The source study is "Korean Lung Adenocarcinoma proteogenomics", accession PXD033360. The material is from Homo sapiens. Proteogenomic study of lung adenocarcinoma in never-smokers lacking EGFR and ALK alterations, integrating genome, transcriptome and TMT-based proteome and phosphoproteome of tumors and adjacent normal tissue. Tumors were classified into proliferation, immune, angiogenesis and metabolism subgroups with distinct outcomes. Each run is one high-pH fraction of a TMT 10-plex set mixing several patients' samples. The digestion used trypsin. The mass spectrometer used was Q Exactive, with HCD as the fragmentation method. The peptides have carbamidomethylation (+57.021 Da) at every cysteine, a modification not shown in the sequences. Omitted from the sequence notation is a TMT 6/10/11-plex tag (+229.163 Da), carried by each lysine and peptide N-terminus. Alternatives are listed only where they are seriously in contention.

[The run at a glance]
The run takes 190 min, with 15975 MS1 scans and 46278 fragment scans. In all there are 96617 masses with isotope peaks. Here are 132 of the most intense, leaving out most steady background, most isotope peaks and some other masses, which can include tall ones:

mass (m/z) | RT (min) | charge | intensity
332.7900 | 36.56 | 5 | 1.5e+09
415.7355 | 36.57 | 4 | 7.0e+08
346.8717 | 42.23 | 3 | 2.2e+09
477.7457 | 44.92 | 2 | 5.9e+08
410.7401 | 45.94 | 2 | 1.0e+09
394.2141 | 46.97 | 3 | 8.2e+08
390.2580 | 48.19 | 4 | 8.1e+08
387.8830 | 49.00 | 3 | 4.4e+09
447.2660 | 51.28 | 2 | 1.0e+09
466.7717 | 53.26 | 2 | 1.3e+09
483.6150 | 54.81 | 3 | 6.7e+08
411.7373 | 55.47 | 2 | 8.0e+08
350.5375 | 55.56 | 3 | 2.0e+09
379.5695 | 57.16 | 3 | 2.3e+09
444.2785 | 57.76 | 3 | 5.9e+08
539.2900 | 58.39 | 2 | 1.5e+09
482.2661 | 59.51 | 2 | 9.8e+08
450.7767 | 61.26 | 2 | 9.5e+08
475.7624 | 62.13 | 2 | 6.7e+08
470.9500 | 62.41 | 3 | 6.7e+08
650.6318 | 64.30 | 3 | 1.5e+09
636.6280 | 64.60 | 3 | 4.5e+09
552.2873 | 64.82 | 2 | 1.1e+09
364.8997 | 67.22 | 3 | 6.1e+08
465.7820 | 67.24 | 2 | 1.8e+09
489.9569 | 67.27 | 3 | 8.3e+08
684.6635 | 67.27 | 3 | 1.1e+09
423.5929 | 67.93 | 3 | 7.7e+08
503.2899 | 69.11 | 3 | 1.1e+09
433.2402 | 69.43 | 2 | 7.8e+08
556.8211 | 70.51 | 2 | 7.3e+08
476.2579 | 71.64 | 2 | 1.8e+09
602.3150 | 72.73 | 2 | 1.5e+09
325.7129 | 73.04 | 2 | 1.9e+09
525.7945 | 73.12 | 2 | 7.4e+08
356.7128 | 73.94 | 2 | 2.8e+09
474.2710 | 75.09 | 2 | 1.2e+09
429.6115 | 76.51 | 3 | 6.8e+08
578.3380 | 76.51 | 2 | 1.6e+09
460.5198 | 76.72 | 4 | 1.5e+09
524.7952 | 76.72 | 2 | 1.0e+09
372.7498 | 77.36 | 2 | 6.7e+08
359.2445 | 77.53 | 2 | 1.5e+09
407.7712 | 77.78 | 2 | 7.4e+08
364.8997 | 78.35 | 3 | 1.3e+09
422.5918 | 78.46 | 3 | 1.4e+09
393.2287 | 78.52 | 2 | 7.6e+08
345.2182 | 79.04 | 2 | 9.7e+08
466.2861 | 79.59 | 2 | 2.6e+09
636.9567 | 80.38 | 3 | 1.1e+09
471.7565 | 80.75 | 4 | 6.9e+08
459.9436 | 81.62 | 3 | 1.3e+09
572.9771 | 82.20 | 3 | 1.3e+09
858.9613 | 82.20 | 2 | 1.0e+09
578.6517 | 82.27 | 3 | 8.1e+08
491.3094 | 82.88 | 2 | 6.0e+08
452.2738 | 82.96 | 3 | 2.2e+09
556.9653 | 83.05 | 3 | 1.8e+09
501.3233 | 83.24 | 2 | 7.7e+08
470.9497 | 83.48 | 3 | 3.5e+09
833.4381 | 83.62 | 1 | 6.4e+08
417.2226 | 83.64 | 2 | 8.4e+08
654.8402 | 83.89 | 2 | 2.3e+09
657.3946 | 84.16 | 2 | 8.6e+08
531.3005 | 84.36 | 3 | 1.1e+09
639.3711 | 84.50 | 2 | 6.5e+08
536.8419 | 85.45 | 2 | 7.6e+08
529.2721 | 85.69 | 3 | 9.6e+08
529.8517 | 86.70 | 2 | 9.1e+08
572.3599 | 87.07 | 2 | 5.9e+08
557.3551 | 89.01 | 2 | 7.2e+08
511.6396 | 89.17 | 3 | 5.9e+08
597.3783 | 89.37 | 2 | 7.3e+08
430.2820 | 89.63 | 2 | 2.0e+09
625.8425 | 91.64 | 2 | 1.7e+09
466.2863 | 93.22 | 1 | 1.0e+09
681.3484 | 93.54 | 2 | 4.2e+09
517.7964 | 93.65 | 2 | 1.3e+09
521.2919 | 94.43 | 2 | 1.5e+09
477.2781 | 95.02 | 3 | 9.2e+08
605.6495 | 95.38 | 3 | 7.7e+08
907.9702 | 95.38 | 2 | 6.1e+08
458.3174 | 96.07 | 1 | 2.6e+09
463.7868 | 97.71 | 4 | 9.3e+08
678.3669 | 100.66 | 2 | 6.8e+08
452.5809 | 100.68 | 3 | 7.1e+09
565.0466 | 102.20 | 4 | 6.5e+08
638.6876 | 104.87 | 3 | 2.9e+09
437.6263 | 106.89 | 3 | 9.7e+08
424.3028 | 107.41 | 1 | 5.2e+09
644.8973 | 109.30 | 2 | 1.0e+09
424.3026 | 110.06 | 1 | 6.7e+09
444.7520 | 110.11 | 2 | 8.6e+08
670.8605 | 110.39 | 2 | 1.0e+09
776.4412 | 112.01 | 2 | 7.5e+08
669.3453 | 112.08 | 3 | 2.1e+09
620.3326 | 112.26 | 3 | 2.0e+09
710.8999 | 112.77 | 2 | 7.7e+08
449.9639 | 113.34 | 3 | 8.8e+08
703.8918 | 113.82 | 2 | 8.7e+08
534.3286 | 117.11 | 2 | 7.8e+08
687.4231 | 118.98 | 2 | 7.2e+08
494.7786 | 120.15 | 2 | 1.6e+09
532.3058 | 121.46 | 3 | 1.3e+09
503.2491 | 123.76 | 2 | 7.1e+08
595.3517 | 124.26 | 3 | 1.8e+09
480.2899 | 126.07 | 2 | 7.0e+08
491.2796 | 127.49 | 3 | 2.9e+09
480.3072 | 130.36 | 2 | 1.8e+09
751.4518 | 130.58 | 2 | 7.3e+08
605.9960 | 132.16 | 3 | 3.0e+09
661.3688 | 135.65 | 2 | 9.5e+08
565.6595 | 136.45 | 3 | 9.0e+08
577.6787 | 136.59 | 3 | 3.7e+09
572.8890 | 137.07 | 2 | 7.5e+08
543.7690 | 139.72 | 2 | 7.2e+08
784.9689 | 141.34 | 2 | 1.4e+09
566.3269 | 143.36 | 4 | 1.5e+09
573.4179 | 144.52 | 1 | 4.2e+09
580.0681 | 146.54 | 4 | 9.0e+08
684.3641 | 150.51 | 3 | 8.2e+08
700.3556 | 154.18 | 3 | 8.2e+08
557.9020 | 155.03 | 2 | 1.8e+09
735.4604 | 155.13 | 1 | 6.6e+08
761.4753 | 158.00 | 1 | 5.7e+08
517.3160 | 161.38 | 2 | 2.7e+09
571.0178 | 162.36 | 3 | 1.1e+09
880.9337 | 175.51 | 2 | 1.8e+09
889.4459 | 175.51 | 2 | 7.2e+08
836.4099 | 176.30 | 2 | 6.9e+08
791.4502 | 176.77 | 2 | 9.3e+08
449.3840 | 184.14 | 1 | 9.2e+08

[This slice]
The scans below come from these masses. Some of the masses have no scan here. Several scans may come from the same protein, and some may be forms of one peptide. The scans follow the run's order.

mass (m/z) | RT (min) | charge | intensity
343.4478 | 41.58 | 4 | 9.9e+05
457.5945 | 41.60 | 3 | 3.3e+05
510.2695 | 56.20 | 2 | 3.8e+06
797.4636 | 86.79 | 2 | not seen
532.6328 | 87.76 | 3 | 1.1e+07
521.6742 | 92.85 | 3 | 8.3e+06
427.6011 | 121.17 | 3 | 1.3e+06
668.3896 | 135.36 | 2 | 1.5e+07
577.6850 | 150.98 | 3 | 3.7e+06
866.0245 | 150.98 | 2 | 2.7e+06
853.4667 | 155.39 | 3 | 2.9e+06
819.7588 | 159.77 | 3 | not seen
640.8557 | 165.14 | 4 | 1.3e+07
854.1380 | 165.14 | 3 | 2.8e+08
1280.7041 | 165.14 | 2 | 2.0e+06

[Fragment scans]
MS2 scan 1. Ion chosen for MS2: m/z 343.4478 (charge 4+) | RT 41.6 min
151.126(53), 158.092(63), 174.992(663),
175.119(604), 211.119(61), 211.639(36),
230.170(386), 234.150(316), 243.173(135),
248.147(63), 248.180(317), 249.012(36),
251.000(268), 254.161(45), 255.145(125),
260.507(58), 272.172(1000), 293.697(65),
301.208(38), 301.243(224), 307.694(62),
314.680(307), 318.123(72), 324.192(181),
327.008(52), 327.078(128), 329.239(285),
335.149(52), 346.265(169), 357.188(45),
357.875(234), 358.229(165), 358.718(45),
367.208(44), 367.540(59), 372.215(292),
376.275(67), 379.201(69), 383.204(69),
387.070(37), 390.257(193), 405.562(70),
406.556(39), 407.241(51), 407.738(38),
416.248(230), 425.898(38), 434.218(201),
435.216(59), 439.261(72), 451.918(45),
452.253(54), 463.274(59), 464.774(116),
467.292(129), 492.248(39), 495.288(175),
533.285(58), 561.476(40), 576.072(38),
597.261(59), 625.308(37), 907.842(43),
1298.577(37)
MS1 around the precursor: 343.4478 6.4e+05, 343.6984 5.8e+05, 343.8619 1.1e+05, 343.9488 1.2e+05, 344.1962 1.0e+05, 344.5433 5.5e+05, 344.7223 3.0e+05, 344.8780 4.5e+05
Best hit: VREEAREPR [0.99]
Source protein: TPR and ankyrin repeat-containing protein 1 (TRANK1, O15050)
Marked peaks: y2 = 272.172, y1 = 175.119, cleaved tag = 230.170, y5^2+ = 314.680, b4^2+ = 372.215, b1 = 329.239, a1 = 301.243, b6^3+ = 324.192, b2^2+ = 243.173, y2-NH3 = 255.145, y3-H2O = 383.204, y6^2+ = 379.201, y1-NH3 = 158.092, b3^2+ = 307.694, b7^3+ iso1 = 367.540, internal EAR = 357.188, y2-H2O = 254.161, b7^3+ = 367.208, b5^2+ = 407.738

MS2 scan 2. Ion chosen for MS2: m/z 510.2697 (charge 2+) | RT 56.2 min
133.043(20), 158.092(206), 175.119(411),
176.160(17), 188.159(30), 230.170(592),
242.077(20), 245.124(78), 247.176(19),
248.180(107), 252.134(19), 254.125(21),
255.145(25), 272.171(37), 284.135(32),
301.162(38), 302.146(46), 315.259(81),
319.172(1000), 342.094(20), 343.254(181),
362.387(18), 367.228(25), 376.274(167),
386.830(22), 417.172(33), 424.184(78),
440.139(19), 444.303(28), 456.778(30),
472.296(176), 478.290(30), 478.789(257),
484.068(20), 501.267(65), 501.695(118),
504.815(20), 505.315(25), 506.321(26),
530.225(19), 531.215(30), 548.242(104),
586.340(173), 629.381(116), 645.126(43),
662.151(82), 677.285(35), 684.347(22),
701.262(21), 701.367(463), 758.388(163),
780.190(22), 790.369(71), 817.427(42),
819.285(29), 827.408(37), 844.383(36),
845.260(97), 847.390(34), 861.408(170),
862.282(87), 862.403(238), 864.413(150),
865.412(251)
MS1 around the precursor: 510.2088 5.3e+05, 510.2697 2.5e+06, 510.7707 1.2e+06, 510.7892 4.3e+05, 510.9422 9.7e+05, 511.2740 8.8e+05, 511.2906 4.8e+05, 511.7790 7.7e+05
Best hit: LENDGSR [0.99]
Source protein: Nuclear pore complex protein Nup93 (NUP93, Q8N1F7)
Marked peaks: y3 = 319.172, cleaved tag = 230.170, b4 = 701.367, y1 = 175.119, y1-NH3 = 158.092, b1 = 343.254, b2 = 472.296, b3 = 586.340, b5 = 758.388, y5 = 548.242, a1 = 315.259, y2-NH3 = 245.124, p-H2O^2+ = 501.267, y3-NH3 = 302.146, y3-H2O = 301.162, b6-H2O = 827.408, y6 = 677.285, y4-NH3 = 417.172, y5-NH3 = 531.215, a2 = 444.303, b4-NH3 = 684.347

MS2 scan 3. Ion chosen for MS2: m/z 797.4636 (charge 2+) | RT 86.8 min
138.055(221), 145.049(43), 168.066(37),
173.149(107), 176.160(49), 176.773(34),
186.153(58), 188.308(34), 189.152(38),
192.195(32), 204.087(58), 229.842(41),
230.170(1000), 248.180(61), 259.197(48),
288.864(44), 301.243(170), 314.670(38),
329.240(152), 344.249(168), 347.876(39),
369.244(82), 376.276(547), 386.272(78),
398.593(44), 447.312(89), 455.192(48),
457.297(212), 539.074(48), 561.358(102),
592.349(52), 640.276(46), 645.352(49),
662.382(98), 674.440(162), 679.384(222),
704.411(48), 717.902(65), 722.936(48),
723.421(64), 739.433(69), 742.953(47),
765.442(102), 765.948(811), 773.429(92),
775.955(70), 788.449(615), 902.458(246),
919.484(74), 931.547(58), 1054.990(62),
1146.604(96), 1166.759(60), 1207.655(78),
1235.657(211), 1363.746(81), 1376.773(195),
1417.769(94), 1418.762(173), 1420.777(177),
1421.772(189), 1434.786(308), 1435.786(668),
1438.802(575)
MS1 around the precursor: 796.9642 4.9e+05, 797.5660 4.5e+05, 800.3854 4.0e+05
Best hit: RFEQEINAK as its M+1 isotope [0.99]
Source protein: Serine/threonine-protein kinase 10 (STK10, O94804)
Marked peaks: cleaved tag = 230.170, p-NH3^2+ = 788.449, y1 = 376.276, b5-NH3 = 902.458, y4 = 674.440, y3 = 561.358, b3 = 662.382, b7 = 1146.604, y2 = 447.312, y8 = 1207.655, b1 = 386.272, b5 = 919.484, y6 = 931.547, b3-NH3 = 645.352

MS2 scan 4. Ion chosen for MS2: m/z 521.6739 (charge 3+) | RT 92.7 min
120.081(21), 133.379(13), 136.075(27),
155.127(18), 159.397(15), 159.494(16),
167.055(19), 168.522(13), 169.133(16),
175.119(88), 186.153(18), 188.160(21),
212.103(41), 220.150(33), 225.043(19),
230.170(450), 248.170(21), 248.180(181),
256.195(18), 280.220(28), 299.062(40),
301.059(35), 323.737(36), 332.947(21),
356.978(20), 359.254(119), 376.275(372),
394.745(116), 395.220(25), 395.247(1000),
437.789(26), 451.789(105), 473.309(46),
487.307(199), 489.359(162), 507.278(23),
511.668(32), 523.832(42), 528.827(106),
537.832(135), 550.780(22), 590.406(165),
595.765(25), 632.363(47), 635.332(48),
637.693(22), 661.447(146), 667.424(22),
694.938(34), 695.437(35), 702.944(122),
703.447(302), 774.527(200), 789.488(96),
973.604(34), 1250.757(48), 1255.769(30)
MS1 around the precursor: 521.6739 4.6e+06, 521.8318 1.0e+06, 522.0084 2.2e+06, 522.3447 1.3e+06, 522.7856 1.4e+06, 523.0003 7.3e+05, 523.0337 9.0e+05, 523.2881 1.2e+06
Best hit: KSDIATIK [0.99]
Source protein: Serine protease HTRA3 (HTRA3, P83110)
Marked peaks: b3^2+ = 395.247, cleaved tag = 230.170, y1 = 376.275, y5 = 774.527, b5^2+ = 487.307, y3 = 590.406, y2 = 489.359, y4 = 661.447, b6^2+ = 537.832, b6-H2O^2+ = 528.827, b4^2+ = 451.789, b3 = 789.488, b5 = 973.604

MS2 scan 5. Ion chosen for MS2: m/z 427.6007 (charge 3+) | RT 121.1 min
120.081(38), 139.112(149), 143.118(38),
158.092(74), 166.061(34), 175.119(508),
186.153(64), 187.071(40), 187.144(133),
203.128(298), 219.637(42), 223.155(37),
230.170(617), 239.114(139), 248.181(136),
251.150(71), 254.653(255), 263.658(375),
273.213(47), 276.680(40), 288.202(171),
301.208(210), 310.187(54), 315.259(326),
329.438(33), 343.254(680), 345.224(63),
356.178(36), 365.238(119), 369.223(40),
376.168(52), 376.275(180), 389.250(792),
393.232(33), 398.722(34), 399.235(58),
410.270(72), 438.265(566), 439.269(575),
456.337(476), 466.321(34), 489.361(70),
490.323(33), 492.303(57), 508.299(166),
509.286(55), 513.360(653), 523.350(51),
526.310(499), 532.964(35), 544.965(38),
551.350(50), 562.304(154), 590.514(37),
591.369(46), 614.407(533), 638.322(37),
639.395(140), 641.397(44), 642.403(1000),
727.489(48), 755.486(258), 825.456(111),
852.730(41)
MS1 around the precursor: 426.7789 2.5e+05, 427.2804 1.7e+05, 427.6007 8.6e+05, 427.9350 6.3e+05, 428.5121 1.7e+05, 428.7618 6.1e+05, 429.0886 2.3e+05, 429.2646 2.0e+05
Best hit: LLGELHTLR [0.99]
Source protein: Pericentriolar material 1 protein (PCM1, Q15154)
Marked peaks: b4 = 642.403, y3 = 389.250, b1 = 343.254, b3 = 513.360, cleaved tag = 230.170, a4 = 614.407, y1 = 175.119, y4 = 526.310, b2 = 456.337, y4^2+ = 263.658, a1 = 315.259, b5 = 755.486, y4-H2O^2+ = 254.653, y2 = 288.202, y4-H2O = 508.299, y5 = 639.395, internal HT = 239.114, y7 = 825.456, y1-NH3 = 158.092, internal LH = 251.150, y4-NH3 = 509.286, a5 = 727.489, internal GE = 187.071, internal LH-CO = 223.155

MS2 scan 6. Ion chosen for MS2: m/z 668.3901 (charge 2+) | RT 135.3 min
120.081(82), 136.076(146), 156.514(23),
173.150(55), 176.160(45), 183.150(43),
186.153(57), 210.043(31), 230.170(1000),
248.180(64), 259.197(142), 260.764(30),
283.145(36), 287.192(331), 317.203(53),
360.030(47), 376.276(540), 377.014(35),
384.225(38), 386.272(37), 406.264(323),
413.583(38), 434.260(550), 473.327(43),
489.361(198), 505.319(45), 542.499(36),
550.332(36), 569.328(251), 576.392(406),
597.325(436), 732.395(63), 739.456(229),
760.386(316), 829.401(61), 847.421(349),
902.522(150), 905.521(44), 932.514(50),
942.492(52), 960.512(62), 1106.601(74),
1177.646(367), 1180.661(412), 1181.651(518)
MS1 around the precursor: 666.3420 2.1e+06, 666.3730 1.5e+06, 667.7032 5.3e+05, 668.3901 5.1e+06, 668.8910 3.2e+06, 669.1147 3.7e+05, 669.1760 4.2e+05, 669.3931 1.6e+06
Best hit: GFYYSLK [0.99]
Source protein: Microfibril-associated glycoprotein 4 (MFAP4, P55083)
Marked peaks: cleaved tag = 230.170, b2 = 434.260, y1 = 376.276, b3 = 597.325, y3 = 576.392, b5 = 847.421, b1 = 287.192, a2 = 406.264, b4 = 760.386, a3 = 569.328, y4 = 739.456, y2 = 489.361, y5 = 902.522, immonium Y = 136.076, a1 = 259.197, immonium F = 120.081, a4 = 732.395, b6 = 960.512, b5-H2O = 829.401, b6-H2O = 942.492, a6 = 932.514

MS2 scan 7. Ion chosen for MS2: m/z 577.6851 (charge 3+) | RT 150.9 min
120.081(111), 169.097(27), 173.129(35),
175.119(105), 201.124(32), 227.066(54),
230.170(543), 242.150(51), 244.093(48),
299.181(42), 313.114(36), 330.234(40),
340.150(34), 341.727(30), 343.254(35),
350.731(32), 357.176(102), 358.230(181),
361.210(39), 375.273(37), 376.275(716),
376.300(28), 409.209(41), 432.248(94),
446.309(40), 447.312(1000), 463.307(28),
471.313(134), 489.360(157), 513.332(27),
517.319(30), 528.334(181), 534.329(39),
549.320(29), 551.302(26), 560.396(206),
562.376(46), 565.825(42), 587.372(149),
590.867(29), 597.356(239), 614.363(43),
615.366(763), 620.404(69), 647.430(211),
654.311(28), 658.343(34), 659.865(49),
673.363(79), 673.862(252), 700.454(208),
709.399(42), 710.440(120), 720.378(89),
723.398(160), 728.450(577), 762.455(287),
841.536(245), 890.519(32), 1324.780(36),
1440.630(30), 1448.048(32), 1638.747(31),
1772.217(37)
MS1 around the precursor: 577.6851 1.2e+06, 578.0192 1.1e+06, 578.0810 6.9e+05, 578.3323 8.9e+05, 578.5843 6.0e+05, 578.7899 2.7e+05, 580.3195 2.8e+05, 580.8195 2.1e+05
Best hit: QLGSILQDSLAK [0.99]
Source protein: Pericentriolar material 1 protein (PCM1, Q15154)
Marked peaks: y2 = 447.312, b4 = 615.366, y1 = 376.275, b5 = 728.450, cleaved tag = 230.170, y5 = 762.455, b6 = 841.536, b4-H2O = 597.356, y4 = 647.430, a5 = 700.454, y3 = 560.396, b1 = 358.230, b3 = 528.334, a4 = 587.372, b2 = 471.313, b5-H2O = 710.440, internal LQD = 357.176, internal LQ = 242.150, internal QD = 244.093, a1 = 330.234, internal SI-CO = 173.129, internal SI = 201.124, y6 = 890.519

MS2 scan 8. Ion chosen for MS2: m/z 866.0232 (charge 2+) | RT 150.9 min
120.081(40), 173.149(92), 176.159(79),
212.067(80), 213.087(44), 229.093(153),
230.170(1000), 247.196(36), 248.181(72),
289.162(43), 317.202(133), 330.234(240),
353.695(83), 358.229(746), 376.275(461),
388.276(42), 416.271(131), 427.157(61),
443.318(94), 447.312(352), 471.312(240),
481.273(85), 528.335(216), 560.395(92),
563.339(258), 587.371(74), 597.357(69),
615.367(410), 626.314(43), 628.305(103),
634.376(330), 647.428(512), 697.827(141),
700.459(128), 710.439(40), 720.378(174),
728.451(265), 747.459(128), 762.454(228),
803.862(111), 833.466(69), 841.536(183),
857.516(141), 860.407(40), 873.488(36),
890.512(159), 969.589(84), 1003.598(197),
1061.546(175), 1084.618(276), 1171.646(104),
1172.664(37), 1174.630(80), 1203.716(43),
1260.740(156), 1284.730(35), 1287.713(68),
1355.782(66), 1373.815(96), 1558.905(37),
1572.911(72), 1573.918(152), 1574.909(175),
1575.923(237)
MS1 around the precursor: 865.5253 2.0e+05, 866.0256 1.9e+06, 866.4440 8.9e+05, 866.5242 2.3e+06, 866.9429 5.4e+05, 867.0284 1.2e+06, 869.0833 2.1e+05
The same neutral mass as scan 7, at another charge and at about the same time. Shared peaks include that scan's b5, b6, y1, y2, y3, y4, y5 and y6.
Best hit: QLGSILQDSLAK [0.99]
Source protein: Pericentriolar material 1 protein (PCM1, Q15154)
Marked peaks: cleaved tag = 230.170, b1 = 358.229, y4 = 647.428, y1 = 376.275, b4 = 615.367, y2 = 447.312, b8 = 1084.618, b5 = 728.451, b2 = 471.312, a1 = 330.234, y5 = 762.454, b3 = 528.335, y7 = 1003.598, b6 = 841.536, y6 = 890.512, y10 = 1260.740, p-NH3^2+ = 857.516, a5 = 700.459, b9 = 1171.646, y11 = 1373.815, a2 = 443.318, y3 = 560.395, b7 = 969.589, a4 = 587.371, b4-H2O = 597.357, b11 = 1355.782, y9 = 1203.716, b5-H2O = 710.439, y6-NH3 = 873.488, b10 = 1284.730

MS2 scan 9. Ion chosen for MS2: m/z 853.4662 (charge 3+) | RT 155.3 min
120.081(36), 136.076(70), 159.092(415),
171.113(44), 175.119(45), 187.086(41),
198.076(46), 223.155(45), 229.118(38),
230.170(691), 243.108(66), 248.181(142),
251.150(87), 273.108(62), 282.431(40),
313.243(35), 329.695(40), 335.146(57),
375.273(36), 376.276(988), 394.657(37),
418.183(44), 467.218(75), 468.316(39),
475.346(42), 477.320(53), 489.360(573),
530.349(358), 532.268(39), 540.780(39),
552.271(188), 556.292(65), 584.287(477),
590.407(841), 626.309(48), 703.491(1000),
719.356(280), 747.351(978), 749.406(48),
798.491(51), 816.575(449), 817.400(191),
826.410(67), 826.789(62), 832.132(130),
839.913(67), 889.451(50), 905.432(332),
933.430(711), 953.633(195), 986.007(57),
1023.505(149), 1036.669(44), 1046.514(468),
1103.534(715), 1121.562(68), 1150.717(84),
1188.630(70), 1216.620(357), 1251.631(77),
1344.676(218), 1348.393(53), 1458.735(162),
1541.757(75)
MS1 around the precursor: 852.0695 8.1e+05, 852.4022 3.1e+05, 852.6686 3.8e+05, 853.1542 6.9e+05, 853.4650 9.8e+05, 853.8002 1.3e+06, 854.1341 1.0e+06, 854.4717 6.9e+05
Best hit: AD[Dehydrated]GEYWLGLQNM[Oxidation]HLLTLK [0.70] / ADGE[Dehydrated]YWLGLQNM[Oxidation]HLLTLK [0.15]
Localization is not certain.
Source protein: Microfibril-associated glycoprotein 4 (MFAP4, P55083)
Marked peaks, taking the likeliest candidate: y4 = 703.491, y1 = 376.276, b5 = 747.351, y3 = 590.407, b8 = 1103.534, b6 = 933.430, cleaved tag = 230.170, y2 = 489.360, b4 = 584.287, b7 = 1046.514, y5 = 816.575, immonium W = 159.092, b9 = 1216.620, a6 = 905.432, a5 = 719.356, b10 = 1344.676, y6 = 953.633, p-CH4SO^3+ = 832.132, internal HL = 251.150, y8-CH4SO = 1150.717, b12-CH4SO = 1541.757, immonium Y = 136.076, a9 = 1188.630, internal QN = 243.108, a4 = 556.292, y6^2+ = 477.320, internal HL-CO = 223.155, y7-CH4SO = 1036.669, internal LG = 171.113, y6-H2O^2+ = 468.316

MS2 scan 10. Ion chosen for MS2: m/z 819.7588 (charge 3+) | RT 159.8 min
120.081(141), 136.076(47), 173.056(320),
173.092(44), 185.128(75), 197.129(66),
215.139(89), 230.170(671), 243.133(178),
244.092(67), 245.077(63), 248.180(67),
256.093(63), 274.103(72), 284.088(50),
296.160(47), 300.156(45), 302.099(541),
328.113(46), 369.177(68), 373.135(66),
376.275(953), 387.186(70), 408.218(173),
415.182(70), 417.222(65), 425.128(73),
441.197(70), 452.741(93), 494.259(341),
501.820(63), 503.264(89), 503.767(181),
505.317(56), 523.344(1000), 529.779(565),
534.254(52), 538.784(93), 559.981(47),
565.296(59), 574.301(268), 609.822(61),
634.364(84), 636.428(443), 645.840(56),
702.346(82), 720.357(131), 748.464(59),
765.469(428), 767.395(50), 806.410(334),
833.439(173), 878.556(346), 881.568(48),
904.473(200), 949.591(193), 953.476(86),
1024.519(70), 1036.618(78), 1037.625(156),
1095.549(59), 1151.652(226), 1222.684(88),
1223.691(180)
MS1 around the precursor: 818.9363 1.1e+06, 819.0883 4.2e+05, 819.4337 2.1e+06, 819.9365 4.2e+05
Best hit: SCGVSLATAAAAAAAFGDEEK as its M+2 isotope [0.99]
Source protein: Lysine-specific demethylase 6A (KDM6A, O15550)
Marked peaks: y1 = 376.275, cleaved tag = 230.170, internal GDE = 302.099, y5 = 806.410, b7 = 904.473, b6 = 833.439, immonium F = 120.081, b5 = 720.357, y6 = 953.476, y3 = 634.364, b5-H2O = 702.346, y7 = 1024.519, y8 = 1095.549, y2 = 505.317, b3 = 534.254, y14-H2O^2+ = 767.395, internal GDE-H2O = 284.088

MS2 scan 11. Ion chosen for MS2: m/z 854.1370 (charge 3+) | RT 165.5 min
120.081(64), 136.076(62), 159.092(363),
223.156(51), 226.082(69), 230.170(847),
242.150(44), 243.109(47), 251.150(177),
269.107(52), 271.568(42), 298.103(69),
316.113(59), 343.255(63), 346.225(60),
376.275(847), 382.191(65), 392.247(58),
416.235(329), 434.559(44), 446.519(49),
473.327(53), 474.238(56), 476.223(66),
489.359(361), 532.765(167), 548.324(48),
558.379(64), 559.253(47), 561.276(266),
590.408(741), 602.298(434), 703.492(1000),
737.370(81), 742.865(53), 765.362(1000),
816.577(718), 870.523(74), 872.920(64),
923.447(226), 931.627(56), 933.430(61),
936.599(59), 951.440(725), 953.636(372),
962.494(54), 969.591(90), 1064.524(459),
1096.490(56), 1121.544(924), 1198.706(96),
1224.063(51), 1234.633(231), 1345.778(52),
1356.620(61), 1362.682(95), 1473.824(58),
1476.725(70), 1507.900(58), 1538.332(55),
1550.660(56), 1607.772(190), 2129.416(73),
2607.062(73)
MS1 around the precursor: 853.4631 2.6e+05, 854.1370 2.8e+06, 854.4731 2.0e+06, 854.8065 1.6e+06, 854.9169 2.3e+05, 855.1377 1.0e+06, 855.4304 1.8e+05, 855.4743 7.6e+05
Best hit: ADGEYWLGLQNMHLLTLK [0.99]
Source protein: Microfibril-associated glycoprotein 4 (MFAP4, P55083)
Marked peaks: b5 = 765.362, y4 = 703.492, b8 = 1121.544, cleaved tag = 230.170, y1 = 376.275, y3 = 590.408, b6 = 951.440, y5 = 816.577, b7 = 1064.524, b4 = 602.298, y6 = 953.636, immonium W = 159.092, y2 = 489.359, b2 = 416.235, b9 = 1234.633, a6 = 923.447, b12 = 1607.772, internal HL = 251.150, b10 = 1362.682, a5 = 737.370, b11 = 1476.725, internal MHL = 382.191, b13^2+ = 872.920, immonium Y = 136.076, b6-H2O = 933.430, y6-NH3 = 936.599, internal MH = 269.107, internal HL-CO = 223.156, internal QN = 243.109, internal LQ = 242.150

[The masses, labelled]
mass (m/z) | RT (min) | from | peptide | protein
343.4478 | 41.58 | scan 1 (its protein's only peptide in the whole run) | VREEAREPR | TRANK1 (rests on one peptide)
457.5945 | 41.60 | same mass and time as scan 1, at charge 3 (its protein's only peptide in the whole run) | VREEAREPR | TRANK1 (rests on one peptide)
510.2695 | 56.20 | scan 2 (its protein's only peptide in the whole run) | LENDGSR | NUP93 (rests on one peptide)
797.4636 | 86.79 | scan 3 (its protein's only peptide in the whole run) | RFEQEINAK as its M+1 isotope | STK10 (rests on one peptide)
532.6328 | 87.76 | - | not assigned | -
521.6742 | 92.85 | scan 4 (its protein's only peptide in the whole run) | KSDIATIK | HTRA3 (rests on one peptide)
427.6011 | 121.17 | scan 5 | LLGELHTLR | PCM1
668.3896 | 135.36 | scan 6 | GFYYSLK | MFAP4
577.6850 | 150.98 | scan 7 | QLGSILQDSLAK | PCM1
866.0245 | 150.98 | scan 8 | QLGSILQDSLAK | PCM1
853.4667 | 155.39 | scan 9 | AD[Dehydrated]GEYWLGLQNM[Oxidation]HLLTLK (site uncertain) | MFAP4
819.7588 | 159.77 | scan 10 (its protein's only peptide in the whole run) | SCGVSLATAAAAAAAFGDEEK as its M+2 isotope | KDM6A (rests on one peptide)
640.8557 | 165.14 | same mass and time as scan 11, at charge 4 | ADGEYWLGLQNMHLLTLK | MFAP4
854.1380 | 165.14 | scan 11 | ADGEYWLGLQNMHLLTLK | MFAP4
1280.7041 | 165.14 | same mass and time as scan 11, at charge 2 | ADGEYWLGLQNMHLLTLK | MFAP4

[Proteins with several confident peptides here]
- Scans 5, 7 and 8: 2 peptides of Pericentriolar material 1 protein (PCM1, Q15154). These scans cover residues 413-421 and 1648-1659 of its 2024 residues.
- Scans 6, 9 and 11: 2 peptides of Microfibril-associated glycoprotein 4 (MFAP4, P55083). These scans cover residues 106-123 and 240-246 of its 255 residues.